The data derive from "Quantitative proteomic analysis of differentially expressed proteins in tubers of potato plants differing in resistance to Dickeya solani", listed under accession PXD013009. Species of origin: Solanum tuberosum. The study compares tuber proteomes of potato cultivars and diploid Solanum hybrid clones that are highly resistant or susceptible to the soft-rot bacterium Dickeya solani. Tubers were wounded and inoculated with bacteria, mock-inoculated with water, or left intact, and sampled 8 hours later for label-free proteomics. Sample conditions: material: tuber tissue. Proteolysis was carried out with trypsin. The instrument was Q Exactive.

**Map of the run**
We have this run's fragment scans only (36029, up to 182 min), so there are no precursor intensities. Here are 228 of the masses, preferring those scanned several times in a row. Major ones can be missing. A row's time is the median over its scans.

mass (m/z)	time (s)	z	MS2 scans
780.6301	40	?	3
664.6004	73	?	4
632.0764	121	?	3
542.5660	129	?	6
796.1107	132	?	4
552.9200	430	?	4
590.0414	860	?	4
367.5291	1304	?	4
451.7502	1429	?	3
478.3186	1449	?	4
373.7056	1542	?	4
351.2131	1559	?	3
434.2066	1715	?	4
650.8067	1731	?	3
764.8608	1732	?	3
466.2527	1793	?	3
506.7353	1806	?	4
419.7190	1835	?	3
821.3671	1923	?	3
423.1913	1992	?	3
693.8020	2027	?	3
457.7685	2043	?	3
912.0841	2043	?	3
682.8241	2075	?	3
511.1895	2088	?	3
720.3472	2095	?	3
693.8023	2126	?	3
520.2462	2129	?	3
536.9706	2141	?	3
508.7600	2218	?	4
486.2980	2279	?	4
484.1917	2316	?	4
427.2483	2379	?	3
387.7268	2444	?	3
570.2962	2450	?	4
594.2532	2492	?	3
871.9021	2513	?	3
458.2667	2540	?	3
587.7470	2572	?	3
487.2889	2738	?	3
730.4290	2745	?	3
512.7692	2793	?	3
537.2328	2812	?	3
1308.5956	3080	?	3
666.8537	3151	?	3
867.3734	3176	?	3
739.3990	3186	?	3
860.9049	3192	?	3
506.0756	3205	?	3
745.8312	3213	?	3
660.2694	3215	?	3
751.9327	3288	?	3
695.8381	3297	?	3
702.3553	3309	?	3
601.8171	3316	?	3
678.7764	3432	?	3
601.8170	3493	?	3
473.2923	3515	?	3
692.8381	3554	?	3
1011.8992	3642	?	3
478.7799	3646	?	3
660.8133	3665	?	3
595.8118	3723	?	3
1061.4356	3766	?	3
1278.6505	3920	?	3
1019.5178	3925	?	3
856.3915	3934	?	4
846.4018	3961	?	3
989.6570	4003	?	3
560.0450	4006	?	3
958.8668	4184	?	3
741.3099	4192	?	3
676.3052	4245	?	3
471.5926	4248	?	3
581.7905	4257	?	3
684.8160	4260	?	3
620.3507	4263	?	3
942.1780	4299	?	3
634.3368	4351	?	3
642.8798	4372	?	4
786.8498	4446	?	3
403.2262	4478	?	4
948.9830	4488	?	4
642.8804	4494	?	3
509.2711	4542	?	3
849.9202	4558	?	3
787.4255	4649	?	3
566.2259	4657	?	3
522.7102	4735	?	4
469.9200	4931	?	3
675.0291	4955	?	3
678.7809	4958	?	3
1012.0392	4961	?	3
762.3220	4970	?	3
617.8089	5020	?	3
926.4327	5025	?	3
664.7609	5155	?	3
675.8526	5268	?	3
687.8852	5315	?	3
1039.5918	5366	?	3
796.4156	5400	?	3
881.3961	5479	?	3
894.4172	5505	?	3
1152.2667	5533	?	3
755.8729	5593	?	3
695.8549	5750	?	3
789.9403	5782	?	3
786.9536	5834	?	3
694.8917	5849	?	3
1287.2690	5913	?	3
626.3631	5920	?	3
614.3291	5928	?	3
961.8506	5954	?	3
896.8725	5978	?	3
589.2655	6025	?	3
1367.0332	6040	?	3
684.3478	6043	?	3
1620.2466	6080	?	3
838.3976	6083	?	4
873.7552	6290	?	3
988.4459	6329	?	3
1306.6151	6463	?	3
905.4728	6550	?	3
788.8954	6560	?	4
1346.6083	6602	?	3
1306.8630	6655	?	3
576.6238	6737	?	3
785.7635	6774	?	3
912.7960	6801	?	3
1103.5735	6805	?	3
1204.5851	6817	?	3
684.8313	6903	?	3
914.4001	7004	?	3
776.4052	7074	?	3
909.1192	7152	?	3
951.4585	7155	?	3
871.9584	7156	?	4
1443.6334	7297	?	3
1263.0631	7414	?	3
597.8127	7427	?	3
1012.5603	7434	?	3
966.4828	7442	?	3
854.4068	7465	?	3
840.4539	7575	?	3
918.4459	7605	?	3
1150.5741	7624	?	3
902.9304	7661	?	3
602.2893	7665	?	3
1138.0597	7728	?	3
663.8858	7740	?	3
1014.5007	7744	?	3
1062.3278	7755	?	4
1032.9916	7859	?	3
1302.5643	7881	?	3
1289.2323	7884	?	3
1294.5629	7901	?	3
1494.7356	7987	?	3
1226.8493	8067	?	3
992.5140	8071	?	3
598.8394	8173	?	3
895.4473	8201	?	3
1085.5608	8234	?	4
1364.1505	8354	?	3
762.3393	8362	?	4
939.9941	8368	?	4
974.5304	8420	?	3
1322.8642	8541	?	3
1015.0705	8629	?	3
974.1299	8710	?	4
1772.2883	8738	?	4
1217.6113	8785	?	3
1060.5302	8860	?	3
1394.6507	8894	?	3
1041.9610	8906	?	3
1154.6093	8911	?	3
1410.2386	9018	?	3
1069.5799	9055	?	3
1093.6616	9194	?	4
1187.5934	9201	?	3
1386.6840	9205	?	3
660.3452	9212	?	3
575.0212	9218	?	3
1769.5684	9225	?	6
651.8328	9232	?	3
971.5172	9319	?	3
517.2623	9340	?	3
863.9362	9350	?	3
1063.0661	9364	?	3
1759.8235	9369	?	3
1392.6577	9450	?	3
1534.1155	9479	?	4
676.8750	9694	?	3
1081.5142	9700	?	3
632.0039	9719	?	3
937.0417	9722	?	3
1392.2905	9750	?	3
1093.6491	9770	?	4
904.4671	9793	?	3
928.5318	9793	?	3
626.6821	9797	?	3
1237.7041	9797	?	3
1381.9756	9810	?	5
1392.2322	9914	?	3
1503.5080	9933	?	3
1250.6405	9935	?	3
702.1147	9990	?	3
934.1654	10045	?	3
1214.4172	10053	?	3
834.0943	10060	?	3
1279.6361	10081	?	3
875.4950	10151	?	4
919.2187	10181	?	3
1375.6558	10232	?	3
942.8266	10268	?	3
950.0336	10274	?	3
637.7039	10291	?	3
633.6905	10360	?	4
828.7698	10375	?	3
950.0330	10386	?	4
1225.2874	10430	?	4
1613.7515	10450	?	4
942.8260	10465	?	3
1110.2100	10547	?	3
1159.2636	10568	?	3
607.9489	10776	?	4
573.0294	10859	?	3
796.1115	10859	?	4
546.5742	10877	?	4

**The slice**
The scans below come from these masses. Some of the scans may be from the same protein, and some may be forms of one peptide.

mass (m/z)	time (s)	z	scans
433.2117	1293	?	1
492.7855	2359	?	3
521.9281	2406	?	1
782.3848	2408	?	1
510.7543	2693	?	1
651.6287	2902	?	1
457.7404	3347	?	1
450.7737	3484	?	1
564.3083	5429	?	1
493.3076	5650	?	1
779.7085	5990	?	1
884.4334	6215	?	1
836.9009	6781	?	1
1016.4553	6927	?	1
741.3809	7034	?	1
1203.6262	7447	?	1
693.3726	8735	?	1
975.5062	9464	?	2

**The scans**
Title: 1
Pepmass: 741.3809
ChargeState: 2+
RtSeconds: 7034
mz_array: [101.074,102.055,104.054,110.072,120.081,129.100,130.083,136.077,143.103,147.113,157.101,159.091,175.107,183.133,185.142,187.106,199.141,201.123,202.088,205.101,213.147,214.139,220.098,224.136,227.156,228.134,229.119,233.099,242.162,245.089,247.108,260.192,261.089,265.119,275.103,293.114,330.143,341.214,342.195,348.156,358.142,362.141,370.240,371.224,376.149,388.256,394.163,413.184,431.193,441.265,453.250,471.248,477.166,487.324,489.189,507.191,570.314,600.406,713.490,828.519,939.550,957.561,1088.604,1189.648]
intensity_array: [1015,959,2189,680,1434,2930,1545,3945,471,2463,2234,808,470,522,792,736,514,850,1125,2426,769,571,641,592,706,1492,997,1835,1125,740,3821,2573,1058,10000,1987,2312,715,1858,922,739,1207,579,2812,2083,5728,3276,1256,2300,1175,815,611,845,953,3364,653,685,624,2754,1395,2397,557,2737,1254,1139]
Best hit: EYTMEDILVQLK (prob. 99%)
Source protein: Ubiquitin-conjugating enzyme family protein (LOC102581905, M1CQK7)
Fragment matches:
147.113: y1
388.256: y3
487.324: y4
600.406: y5
713.490: y6
828.519: y7
957.561: y8
1088.604: y9
1189.648: y10
293.114: b2
394.163: b3
371.224: y3-NH3
939.550: y8-H2O
275.103: b2-H2O
376.149: b3-H2O
507.191: b4-H2O
102.055: a1
265.119: a2
201.123: internal-DI-CO
228.134: internal-VQ
229.119: internal-DI
261.089: internal-ME
362.141: internal-TME
471.248: internal-EDIL
477.166: internal-TMED
104.054: M immonium
136.077: Y immonium

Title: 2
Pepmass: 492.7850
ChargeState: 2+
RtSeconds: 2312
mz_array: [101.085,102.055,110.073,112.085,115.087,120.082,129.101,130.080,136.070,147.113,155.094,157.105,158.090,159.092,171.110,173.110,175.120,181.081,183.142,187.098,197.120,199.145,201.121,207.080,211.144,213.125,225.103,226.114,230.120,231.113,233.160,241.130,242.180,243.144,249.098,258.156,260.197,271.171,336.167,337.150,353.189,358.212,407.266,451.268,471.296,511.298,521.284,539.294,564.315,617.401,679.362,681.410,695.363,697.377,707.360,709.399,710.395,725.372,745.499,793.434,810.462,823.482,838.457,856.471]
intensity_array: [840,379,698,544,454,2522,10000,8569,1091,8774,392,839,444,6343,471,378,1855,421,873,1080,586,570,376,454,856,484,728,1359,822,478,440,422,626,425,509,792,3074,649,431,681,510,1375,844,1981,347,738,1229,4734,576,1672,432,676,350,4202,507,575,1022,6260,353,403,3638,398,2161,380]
Best hit: RTPPSWLK (prob. 85%)
Source protein: Small ribosomal subunit protein uS15 N-terminal domain-containing protein (KY290_017840, A0ABQ7VEJ3)
Fragment matches:
147.113: y1
260.197: y2
258.156: b2
539.294: b5
725.372: b6
838.457: b7
129.101: y1-H2O
709.399: y6-H2O
241.130: b2-NH3
521.284: b5-H2O
707.360: b6-H2O
511.298: a5
697.377: a6
810.462: a7
159.092: W immonium

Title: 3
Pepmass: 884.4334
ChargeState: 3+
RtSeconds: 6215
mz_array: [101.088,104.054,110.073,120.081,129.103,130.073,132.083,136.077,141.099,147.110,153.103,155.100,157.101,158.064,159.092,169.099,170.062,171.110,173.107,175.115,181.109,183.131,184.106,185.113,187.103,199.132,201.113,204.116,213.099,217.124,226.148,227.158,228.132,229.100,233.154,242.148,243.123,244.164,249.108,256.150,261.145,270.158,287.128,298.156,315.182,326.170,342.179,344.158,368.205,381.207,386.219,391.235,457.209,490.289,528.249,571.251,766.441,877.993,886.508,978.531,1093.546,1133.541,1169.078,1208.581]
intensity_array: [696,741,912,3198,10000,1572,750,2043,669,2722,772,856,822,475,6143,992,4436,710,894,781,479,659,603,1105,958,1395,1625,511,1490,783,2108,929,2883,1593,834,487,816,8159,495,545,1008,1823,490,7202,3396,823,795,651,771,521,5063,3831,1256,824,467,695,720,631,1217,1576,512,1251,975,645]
Best hit: WKAPMIDNPDFKDDPDLYVFPK (prob. 90%)
Source protein: Calreticulin (M0ZSL3)
Fragment matches:
244.164: y2
391.235: y3
766.441: y6
978.531: y8
1093.546: y9
1208.581: y10
1133.541: y19++
315.182: b2
386.219: b3
129.103: y1-H2O
298.156: b2-NH3
368.205: b3-H2O
169.099: internal-AP
229.100: internal-PM
326.170: internal-PDL
457.209: internal-PMID
571.251: internal-PMIDN
104.054: M immonium
120.081: F immonium
136.077: Y immonium
159.092: W immonium

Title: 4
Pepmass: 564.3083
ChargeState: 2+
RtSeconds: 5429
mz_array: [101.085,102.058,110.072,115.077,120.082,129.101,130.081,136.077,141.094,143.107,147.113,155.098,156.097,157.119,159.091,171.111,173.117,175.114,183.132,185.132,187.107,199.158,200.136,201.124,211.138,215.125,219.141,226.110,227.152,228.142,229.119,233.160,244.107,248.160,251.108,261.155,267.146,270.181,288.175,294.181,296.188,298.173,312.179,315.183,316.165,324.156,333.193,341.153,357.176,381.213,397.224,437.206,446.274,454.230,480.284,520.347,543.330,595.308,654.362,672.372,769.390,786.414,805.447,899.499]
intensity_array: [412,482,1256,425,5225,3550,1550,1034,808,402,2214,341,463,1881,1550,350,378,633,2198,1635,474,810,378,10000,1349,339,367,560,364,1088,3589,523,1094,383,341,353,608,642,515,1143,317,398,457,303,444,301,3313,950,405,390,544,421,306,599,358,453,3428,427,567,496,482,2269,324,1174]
Best hit: DLINEPIWK (prob. 99%)
Source protein: Uncharacterized protein (KY290_009544, A0ABQ7VV58)
Fragment matches:
147.113: y1
333.193: y2
446.274: y3
543.330: y4
672.372: y5
786.414: y6
899.499: y7
229.119: b2
129.101: y1-H2O
315.183: y2-H2O
316.165: y2-NH3
654.362: y5-H2O
769.390: y6-NH3
201.124: a2
357.176: internal-INE
397.224: internal-PIW
454.230: internal-INEP
159.091: W immonium

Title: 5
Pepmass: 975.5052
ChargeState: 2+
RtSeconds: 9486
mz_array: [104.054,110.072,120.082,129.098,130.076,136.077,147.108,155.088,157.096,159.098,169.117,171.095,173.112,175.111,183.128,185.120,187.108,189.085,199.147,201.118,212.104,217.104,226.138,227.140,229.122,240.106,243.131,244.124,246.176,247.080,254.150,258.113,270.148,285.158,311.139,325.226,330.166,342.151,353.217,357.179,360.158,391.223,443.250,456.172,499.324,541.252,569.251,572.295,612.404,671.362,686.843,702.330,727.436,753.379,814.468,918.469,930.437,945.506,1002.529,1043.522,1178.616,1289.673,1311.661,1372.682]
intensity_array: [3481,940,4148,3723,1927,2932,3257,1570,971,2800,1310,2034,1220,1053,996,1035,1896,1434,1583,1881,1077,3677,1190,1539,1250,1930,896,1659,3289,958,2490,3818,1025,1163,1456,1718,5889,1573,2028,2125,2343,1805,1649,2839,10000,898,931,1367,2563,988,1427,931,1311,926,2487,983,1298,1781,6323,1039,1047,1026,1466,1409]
Best hit: LMDLGLEFIEMEQIIR (prob. 60%)
Source protein: NAD-dependent epimerase/dehydratase domain-containing protein (KY290_008746, A0ABQ7W9Q3), if the peptide is right
Fragment matches:
918.469: y7
1178.616: y9
360.158: b3
1289.673: y10-H2O
342.151: b3-H2O
104.054: M immonium
120.082: F immonium

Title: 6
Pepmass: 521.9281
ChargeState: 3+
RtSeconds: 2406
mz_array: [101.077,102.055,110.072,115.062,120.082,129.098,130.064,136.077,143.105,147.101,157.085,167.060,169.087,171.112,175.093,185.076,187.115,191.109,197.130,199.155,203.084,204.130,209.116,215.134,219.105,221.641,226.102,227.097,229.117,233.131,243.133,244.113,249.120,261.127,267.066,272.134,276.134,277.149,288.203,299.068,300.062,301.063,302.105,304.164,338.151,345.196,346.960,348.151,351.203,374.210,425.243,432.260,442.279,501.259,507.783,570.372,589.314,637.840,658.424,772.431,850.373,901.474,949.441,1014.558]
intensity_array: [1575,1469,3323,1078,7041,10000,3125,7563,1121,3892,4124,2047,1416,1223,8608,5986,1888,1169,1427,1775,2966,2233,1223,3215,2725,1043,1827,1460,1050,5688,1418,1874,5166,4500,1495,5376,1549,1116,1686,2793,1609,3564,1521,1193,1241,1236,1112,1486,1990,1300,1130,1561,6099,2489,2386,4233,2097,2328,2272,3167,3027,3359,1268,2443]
Best hit: DSSPYLESDKPAVR (prob. 99%)
Source protein: Uncharacterized protein (KY290_009544, A0ABQ7VV58)
Fragment matches:
442.279: y4
221.641: y4++
570.372: y5
772.431: y7
901.474: y8
1014.558: y9
507.783: y9++
589.314: y10++
637.840: y11++
374.210: internal-PYL
102.055: E immonium
136.077: Y immonium

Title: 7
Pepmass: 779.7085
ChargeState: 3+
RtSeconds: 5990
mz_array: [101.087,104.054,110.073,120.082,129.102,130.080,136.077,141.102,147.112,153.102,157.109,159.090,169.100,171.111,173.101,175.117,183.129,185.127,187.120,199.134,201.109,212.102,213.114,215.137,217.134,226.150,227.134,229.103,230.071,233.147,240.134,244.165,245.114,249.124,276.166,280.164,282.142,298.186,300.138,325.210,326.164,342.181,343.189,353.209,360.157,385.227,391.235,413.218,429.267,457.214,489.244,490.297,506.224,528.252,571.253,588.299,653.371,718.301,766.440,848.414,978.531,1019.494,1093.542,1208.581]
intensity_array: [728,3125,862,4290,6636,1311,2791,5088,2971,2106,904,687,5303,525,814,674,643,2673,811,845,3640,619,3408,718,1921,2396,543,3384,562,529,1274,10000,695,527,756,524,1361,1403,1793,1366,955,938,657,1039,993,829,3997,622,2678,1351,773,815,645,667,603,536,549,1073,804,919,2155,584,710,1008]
Compared with scan 3, this peptide measures about 314.17 Da lighter. Shared peaks include that scan's y2, y3, y6, y8, y9 and y10.
Best hit: APMIDNPDFKDDPDLYVFPK (prob. 99%)
Source protein: Calreticulin (M0ZSL3)
Fragment matches:
147.112: y1
244.165: y2
391.235: y3
490.297: y4
653.371: y5
766.440: y6
978.531: y8
1093.542: y9
1208.581: y10
848.414: y14++
1019.494: y17++
169.100: b2
300.138: b3
413.218: b4
528.252: b5
129.102: y1-H2O
141.102: a2
385.227: a4
212.102: internal-NP
360.157: internal-MID
457.214: internal-PMID
506.224: internal-DFKD
571.253: internal-PMIDN
588.299: internal-PDLYV
718.301: internal-PDFKDD
104.054: M immonium
120.082: F immonium
136.077: Y immonium

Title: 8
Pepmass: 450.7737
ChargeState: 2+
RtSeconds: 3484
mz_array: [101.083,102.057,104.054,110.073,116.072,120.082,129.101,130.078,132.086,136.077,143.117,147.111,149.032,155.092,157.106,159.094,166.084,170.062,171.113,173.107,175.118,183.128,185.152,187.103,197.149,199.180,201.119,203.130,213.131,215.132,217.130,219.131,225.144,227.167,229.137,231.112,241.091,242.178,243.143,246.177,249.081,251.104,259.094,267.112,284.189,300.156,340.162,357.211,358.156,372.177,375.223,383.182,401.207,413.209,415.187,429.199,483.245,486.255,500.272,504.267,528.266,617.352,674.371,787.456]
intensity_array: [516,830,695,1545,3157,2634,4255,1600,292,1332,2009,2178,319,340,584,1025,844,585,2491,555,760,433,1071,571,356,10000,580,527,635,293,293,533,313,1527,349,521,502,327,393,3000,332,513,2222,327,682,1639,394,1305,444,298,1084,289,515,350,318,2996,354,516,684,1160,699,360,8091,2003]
Best hit: IIGIEEVK (prob. 98%)
Source protein: CbbY protein (LOC102586297, M1BWE6)
Fragment matches:
147.111: y1
246.177: y2
375.223: y3
504.267: y4
617.352: y5
674.371: y6
787.456: y7
129.101: y1-H2O
357.211: y3-H2O
486.255: y4-H2O
199.180: a2
300.156: internal-GIE
372.177: internal-IEE
429.199: internal-GIEE

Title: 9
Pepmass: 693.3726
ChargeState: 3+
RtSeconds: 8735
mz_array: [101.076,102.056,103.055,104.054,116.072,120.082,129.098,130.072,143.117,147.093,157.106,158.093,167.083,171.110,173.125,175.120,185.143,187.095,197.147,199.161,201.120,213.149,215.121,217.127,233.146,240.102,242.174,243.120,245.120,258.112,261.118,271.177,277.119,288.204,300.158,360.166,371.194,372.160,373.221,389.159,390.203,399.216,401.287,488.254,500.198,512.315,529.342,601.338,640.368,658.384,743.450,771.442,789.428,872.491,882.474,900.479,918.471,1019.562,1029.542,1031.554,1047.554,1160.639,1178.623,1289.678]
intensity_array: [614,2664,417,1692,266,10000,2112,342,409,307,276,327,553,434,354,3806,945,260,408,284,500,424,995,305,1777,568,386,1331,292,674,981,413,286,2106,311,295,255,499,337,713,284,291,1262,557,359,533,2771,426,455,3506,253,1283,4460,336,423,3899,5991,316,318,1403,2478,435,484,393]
Best hit: KLMDLGLEFIEMEQIIR (prob. 99%)
Source protein: NAD-dependent epimerase/dehydratase domain-containing protein (KY290_008746, A0ABQ7W9Q3)
Fragment matches:
175.120: y1
288.204: y2
401.287: y3
529.342: y4
658.384: y5
789.428: y6
918.471: y7
1031.554: y8
1178.623: y9
488.254: b4
601.338: b5
771.442: b7
900.479: b8
1047.554: b9
1160.639: b10
1289.678: b11
157.106: y1-H2O
158.093: y1-NH3
271.177: y2-NH3
512.315: y4-NH3
882.474: b8-H2O
1029.542: b9-H2O
743.450: a7
872.491: a8
1019.562: a9
277.119: internal-EF
300.158: internal-GLE
371.194: internal-EQI
390.203: internal-LEF
102.056: E immonium
104.054: M immonium
120.082: F immonium

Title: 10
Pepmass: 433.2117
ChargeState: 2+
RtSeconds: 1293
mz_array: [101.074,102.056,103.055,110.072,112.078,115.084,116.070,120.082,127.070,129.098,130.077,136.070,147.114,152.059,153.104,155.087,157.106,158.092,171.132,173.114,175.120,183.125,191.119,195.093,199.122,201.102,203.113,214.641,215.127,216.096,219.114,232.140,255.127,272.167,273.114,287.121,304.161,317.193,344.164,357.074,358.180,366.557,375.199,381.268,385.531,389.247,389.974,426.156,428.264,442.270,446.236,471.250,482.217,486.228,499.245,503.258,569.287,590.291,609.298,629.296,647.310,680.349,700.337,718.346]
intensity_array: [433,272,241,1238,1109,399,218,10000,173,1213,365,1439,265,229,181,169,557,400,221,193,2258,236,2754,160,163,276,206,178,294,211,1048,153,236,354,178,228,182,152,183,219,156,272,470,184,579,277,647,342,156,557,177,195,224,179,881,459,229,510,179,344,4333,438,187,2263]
Best hit: FAGSQAER (prob. 99%)
Source protein: methionine--tRNA ligase (LOC102583584, M1CSY7)
Fragment matches:
175.120: y1
304.161: y2
375.199: y3
503.258: y4
590.291: y5
647.310: y6
718.346: y7
219.114: b2
158.092: y1-NH3
486.228: y4-NH3
629.296: y6-H2O
700.337: y7-H2O
201.102: b2-H2O
191.119: a2
102.056: E immonium
120.082: F immonium

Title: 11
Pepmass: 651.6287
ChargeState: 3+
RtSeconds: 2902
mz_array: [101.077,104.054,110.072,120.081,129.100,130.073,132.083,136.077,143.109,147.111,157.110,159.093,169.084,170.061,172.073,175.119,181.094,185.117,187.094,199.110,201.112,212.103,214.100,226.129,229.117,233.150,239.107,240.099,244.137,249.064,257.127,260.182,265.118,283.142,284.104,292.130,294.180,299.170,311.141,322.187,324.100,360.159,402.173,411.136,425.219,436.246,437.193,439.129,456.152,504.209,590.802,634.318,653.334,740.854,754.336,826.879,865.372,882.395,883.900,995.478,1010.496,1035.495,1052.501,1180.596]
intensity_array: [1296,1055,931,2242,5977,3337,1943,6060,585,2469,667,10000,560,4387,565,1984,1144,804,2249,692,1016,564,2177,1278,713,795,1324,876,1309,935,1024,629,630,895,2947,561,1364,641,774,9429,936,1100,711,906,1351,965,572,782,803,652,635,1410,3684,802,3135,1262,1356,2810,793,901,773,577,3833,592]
Best hit: WNGDANDKGIQTSEDFR (prob. 99%)
Source protein: Calreticulin (M0ZSL3)
Fragment matches:
175.119: y1
322.187: y2
754.336: y6
882.395: y7
995.478: y8
1052.501: y9
1180.596: y10
590.802: y10++
740.854: y13++
826.879: y15++
883.900: y16++
157.110: y1-H2O
865.372: y7-NH3
284.104: b2-NH3
456.152: b4-NH3
172.073: internal-NG
299.170: internal-GIQ
120.081: F immonium
159.093: W immonium

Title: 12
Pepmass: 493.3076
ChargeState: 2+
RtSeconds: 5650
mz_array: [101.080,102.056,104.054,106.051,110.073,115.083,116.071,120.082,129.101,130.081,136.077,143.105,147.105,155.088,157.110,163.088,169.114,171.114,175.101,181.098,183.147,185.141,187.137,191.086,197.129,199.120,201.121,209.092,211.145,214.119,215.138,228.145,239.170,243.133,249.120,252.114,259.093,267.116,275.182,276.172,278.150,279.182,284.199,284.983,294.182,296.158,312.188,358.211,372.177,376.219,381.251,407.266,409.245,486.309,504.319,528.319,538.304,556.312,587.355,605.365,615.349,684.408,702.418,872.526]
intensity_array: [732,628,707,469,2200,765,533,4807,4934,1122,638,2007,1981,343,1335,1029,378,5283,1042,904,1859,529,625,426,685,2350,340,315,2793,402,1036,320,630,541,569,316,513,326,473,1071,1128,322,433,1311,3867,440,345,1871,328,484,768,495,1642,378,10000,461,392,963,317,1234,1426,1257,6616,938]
Best hit: IGIPTPLFK (prob. 99%)
Source protein: methionine--tRNA ligase (LOC102583584, M1CSY7)
Fragment matches:
294.182: y2
407.266: y3
504.319: y4
605.365: y5
702.418: y6
872.526: y8
171.114: b2
284.199: b3
381.251: b4
129.101: y1-H2O
276.172: y2-H2O
486.309: y4-H2O
587.355: y5-H2O
684.408: y6-H2O
211.145: internal-IP
278.150: internal-PTP-H2O
296.158: internal-PTP
358.211: internal-PLF
409.245: internal-IPTP
556.312: internal-PTPLF
120.082: F immonium

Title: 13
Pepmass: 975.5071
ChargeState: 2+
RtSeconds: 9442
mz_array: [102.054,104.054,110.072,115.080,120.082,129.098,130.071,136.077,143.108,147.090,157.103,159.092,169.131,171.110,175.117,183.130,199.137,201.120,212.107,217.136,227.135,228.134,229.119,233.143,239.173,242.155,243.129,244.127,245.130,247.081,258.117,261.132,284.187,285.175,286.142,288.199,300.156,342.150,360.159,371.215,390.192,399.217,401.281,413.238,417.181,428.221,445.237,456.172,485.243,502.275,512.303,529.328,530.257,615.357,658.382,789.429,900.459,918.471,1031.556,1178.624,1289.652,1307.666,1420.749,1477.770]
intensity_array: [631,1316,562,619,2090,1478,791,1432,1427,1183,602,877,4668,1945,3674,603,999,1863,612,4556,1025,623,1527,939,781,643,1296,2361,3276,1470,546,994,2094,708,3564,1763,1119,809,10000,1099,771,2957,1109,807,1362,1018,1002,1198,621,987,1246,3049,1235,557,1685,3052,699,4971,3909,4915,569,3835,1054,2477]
Against scan 9, the neutral mass is about 128.10 Da lighter. The peaks in common include scan 9's y1, y2, y3, y5, y6, y7, y8 and y9. Moved by the same mass: scan 9's b4 to 360.159 (b3 here).
Best hit: LMDLGLEFIEMEQIIR (prob. 99%)
Source protein: NAD-dependent epimerase/dehydratase domain-containing protein (KY290_008746, A0ABQ7W9Q3)
Fragment matches:
175.117: y1
288.199: y2
401.281: y3
658.382: y5
789.429: y6
918.471: y7
1031.556: y8
1178.624: y9
1307.666: y10
1420.749: y11
1477.770: y12
245.130: b2
360.159: b3
530.257: b5
900.459: y7-H2O
1289.652: y10-H2O
342.150: b3-H2O
217.136: a2
229.119: internal-DL
286.142: internal-DLG
300.156: internal-GLE
413.238: internal-LGLE
417.181: internal-MDLG
102.054: E immonium
104.054: M immonium
120.082: F immonium

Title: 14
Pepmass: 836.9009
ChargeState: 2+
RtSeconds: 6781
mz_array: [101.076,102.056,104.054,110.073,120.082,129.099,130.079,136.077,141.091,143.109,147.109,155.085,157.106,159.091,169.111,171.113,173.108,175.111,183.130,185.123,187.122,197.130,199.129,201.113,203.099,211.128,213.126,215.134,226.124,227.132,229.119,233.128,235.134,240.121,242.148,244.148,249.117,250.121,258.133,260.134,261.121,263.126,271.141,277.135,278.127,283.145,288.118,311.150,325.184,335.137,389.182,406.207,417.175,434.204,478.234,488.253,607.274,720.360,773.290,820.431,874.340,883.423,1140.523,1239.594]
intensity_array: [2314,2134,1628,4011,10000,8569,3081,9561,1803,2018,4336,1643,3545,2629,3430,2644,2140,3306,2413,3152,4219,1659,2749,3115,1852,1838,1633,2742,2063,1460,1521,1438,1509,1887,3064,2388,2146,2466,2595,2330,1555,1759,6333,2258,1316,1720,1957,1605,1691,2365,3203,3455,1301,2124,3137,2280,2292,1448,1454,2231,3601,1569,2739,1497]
Best hit: VGNYVEQYIEAMEK (prob. 99%)
Source protein: methionine--tRNA ligase (LOC102583584, M1CSY7)
Fragment matches:
478.234: y4
607.274: y5
720.360: y6
883.423: y7
1140.523: y9
1239.594: y10
271.141: b3
434.204: b4
389.182: y3-H2O
417.175: b4-NH3
406.207: a4
335.137: internal-GNY
102.056: E immonium
104.054: M immonium
136.077: Y immonium

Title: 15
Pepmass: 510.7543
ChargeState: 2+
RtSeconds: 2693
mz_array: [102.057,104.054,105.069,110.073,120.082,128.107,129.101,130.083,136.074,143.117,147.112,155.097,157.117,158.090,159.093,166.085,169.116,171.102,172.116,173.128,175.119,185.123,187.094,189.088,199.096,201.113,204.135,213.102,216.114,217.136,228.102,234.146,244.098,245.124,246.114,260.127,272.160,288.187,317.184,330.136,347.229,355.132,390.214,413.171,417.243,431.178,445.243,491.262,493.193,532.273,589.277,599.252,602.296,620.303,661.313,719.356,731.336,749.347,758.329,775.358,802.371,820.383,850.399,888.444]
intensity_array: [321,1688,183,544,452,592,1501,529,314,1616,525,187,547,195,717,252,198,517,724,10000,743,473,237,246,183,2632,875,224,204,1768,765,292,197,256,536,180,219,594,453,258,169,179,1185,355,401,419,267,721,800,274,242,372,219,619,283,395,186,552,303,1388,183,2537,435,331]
Best hit: SIAEETWGK (prob. 99%)
Source protein: Calreticulin (M0ZSL3)
Fragment matches:
147.112: y1
204.135: y2
390.214: y3
491.262: y4
620.303: y5
749.347: y6
820.383: y7
272.160: b3
129.101: y1-H2O
602.296: y5-H2O
731.336: y6-H2O
802.371: y7-H2O
173.128: a2
431.178: internal-AEET
159.093: W immonium

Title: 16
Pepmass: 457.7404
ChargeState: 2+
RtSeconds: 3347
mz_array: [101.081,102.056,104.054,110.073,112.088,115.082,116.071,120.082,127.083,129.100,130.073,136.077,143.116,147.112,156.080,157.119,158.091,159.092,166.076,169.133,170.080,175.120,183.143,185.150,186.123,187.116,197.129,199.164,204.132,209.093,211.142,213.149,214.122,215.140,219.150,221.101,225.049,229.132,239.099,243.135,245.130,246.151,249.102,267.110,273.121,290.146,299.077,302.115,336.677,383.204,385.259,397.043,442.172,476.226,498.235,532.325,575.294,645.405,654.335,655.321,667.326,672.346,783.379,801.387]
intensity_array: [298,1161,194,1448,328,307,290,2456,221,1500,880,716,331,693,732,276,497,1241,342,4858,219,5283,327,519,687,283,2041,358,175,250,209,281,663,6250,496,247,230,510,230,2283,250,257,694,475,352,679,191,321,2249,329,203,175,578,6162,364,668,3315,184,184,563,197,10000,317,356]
Best hit: IEPVWDR (prob. 99%)
Source protein: Uncharacterized protein (KY290_009544, A0ABQ7VV58)
Fragment matches:
175.120: y1
290.146: y2
476.226: y3
575.294: y4
672.346: y5
336.677: y5++
801.387: y6
243.135: b2
158.091: y1-NH3
273.121: y2-NH3
654.335: y5-H2O
655.321: y5-NH3
783.379: y6-H2O
215.140: a2
169.133: internal-PV-CO
197.129: internal-PV
302.115: internal-WD
498.235: internal-PVWD
102.056: E immonium
112.088: R-NH3 immonium
159.092: W immonium

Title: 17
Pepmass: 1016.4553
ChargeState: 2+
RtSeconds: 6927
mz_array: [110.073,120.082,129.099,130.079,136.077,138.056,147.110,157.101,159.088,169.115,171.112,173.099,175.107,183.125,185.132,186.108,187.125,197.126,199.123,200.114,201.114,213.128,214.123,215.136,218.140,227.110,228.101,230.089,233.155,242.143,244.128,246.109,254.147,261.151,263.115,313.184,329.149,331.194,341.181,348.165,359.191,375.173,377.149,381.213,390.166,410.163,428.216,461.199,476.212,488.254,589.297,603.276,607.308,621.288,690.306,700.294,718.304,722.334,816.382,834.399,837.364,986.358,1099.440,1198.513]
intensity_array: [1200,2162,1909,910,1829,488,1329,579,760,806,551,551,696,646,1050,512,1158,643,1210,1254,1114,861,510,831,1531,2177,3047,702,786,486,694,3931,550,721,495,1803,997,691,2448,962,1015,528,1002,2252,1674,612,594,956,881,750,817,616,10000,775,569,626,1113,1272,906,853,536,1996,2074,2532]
Best hit: SGTLFDNVVIC[+45.9877]DDPEYAK (prob. 99%)
Source protein: Calreticulin (M0ZSL3)
Fragment matches:
381.213: y3
607.308: y5
722.334: y6
837.364: y7
986.358: y8
1099.440: y9
1198.513: y10
246.109: b3
359.191: b4
621.288: b6
834.399: b8
589.297: y5-H2O
341.181: b4-H2O
488.254: b5-H2O
603.276: b6-H2O
718.304: b7-NH3
816.382: b8-H2O
313.184: internal-NVV
390.166: internal-PEY
428.216: internal-DNVV
476.212: internal-FDNV
120.082: F immonium
136.077: Y immonium

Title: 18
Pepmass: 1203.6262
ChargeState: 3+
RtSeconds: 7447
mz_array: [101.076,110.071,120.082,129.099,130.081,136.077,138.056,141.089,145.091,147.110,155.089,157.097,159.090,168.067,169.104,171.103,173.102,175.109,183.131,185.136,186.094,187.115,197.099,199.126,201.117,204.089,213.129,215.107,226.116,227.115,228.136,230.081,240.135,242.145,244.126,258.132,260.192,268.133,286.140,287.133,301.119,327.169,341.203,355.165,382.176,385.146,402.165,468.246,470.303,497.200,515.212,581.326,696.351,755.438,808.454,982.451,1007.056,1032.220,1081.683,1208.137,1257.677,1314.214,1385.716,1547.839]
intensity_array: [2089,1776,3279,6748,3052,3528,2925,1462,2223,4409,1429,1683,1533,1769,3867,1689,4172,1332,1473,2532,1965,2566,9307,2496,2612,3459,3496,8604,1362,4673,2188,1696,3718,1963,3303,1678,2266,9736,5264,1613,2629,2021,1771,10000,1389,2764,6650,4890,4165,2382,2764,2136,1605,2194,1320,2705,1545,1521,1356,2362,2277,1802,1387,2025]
Best hit: [+42.0106]-ATANDPEQLIVSSIDKGENSSSEINIVREPLLK (prob. 90%)
Source protein: Major facilitator superfamily (MFS) profile domain-containing protein (KY290_018212, A0ABQ7VDL1)
Fragment matches:
147.110: y1
1081.683: y9
1007.056: y18++
1208.137: y22++
1257.677: y23++
1314.214: y24++
1547.839: y28++
286.140: b3
515.212: b5
982.451: b9
268.133: b3-H2O
382.176: b4-H2O
497.200: b5-H2O
287.133: internal-TAN
402.165: internal-TAND
468.246: internal-PEQL

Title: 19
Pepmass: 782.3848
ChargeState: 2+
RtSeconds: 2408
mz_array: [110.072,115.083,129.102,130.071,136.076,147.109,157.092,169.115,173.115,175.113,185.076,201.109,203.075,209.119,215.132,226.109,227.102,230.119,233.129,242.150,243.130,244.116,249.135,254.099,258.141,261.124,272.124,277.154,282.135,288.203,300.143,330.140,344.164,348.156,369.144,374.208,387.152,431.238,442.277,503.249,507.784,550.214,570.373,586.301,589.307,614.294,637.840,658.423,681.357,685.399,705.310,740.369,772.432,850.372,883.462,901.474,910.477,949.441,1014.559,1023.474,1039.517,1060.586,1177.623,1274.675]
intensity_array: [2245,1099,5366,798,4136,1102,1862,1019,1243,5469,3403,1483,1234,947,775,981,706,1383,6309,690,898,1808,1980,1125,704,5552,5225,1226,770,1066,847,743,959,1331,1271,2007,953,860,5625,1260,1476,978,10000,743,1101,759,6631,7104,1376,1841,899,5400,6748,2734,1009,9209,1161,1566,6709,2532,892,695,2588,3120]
The same neutral mass as scan 6, at another charge and at about the same time. The peaks in common include scan 6's y4, y5, y7, y8, y9, y9++ and y11++.
Best hit: DSSPYLESDKPAVR (prob. 99%)
Source protein: Uncharacterized protein (KY290_009544, A0ABQ7VV58)
Fragment matches:
442.277: y4
570.373: y5
685.399: y6
772.432: y7
901.474: y8
1014.559: y9
507.784: y9++
1177.623: y10
1274.675: y11
637.840: y11++
681.357: y12++
387.152: b4
550.214: b5
883.462: y8-H2O
369.144: b4-H2O
233.129: internal-PY-CO
261.124: internal-PY
272.124: internal-SSP
277.154: internal-YL
348.156: internal-SPY
374.208: internal-PYL
503.249: internal-PYLE
705.310: internal-PYLESD
136.076: Y immonium

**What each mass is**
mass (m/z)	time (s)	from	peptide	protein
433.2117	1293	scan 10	FAGSQAER	methionine--tRNA ligase (M1CSY7)
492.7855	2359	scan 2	RTPPSWLK	Small ribosomal subunit protein uS15 N-terminal domain-containing protein (A0ABQ7VEJ3)
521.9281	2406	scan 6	DSSPYLESDKPAVR	Uncharacterized protein (A0ABQ7VV58)
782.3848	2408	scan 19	DSSPYLESDKPAVR	Uncharacterized protein (A0ABQ7VV58)
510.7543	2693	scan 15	SIAEETWGK	Calreticulin (M0ZSL3)
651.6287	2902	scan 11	WNGDANDKGIQTSEDFR	Calreticulin (M0ZSL3)
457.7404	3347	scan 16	IEPVWDR	Uncharacterized protein (A0ABQ7VV58)
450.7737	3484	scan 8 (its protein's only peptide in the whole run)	IIGIEEVK	CbbY protein (M1BWE6) (rests on one peptide)
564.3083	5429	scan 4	DLINEPIWK	Uncharacterized protein (A0ABQ7VV58)
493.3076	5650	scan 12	IGIPTPLFK	methionine--tRNA ligase (M1CSY7)
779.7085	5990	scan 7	APMIDNPDFKDDPDLYVFPK	Calreticulin (M0ZSL3)
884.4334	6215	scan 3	WKAPMIDNPDFKDDPDLYVFPK	Calreticulin (M0ZSL3)
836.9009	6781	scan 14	VGNYVEQYIEAMEK	methionine--tRNA ligase (M1CSY7)
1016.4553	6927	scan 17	SGTLFDNVVIC[+45.9877]DDPEYAK	Calreticulin (M0ZSL3)
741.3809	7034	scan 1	EYTMEDILVQLK	Ubiquitin-conjugating enzyme family protein (M1CQK7)
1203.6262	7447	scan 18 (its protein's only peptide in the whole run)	[+42.0106]-ATANDPEQLIVSSIDKGENSSSEINIVREPLLK	Major facilitator superfamily (MFS) profile domain-containing protein (A0ABQ7VDL1) (rests on one peptide)
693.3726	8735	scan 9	KLMDLGLEFIEMEQIIR	NAD-dependent epimerase/dehydratase domain-containing protein (A0ABQ7W9Q3)
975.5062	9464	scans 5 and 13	LMDLGLEFIEMEQIIR	NAD-dependent epimerase/dehydratase domain-containing protein (A0ABQ7W9Q3)

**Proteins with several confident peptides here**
- Scans 3, 7, 11, 15 and 17: 5 peptides of Calreticulin (M0ZSL3). These scans cover residues 60-76, 293-314 and 327-353 of its 412 residues.
- Scans 4, 6, 16 and 19: 3 peptides of Uncharacterized protein (KY290_009544, A0ABQ7VV58). These scans cover residues 187-193, 218-231 and 318-326 of its 444 residues.
- Scans 9 and 13: 2 peptides of NAD-dependent epimerase/dehydratase domain-containing protein (KY290_008746, A0ABQ7W9Q3). These scans cover residues 295-311 of its 324 residues. Scan 5 may belong here too.
- Scans 10, 12 and 14: 3 peptides of methionine--tRNA ligase (LOC102583584, M1CSY7). These scans cover residues 456-469, 572-580 and 594-601 of its 812 residues.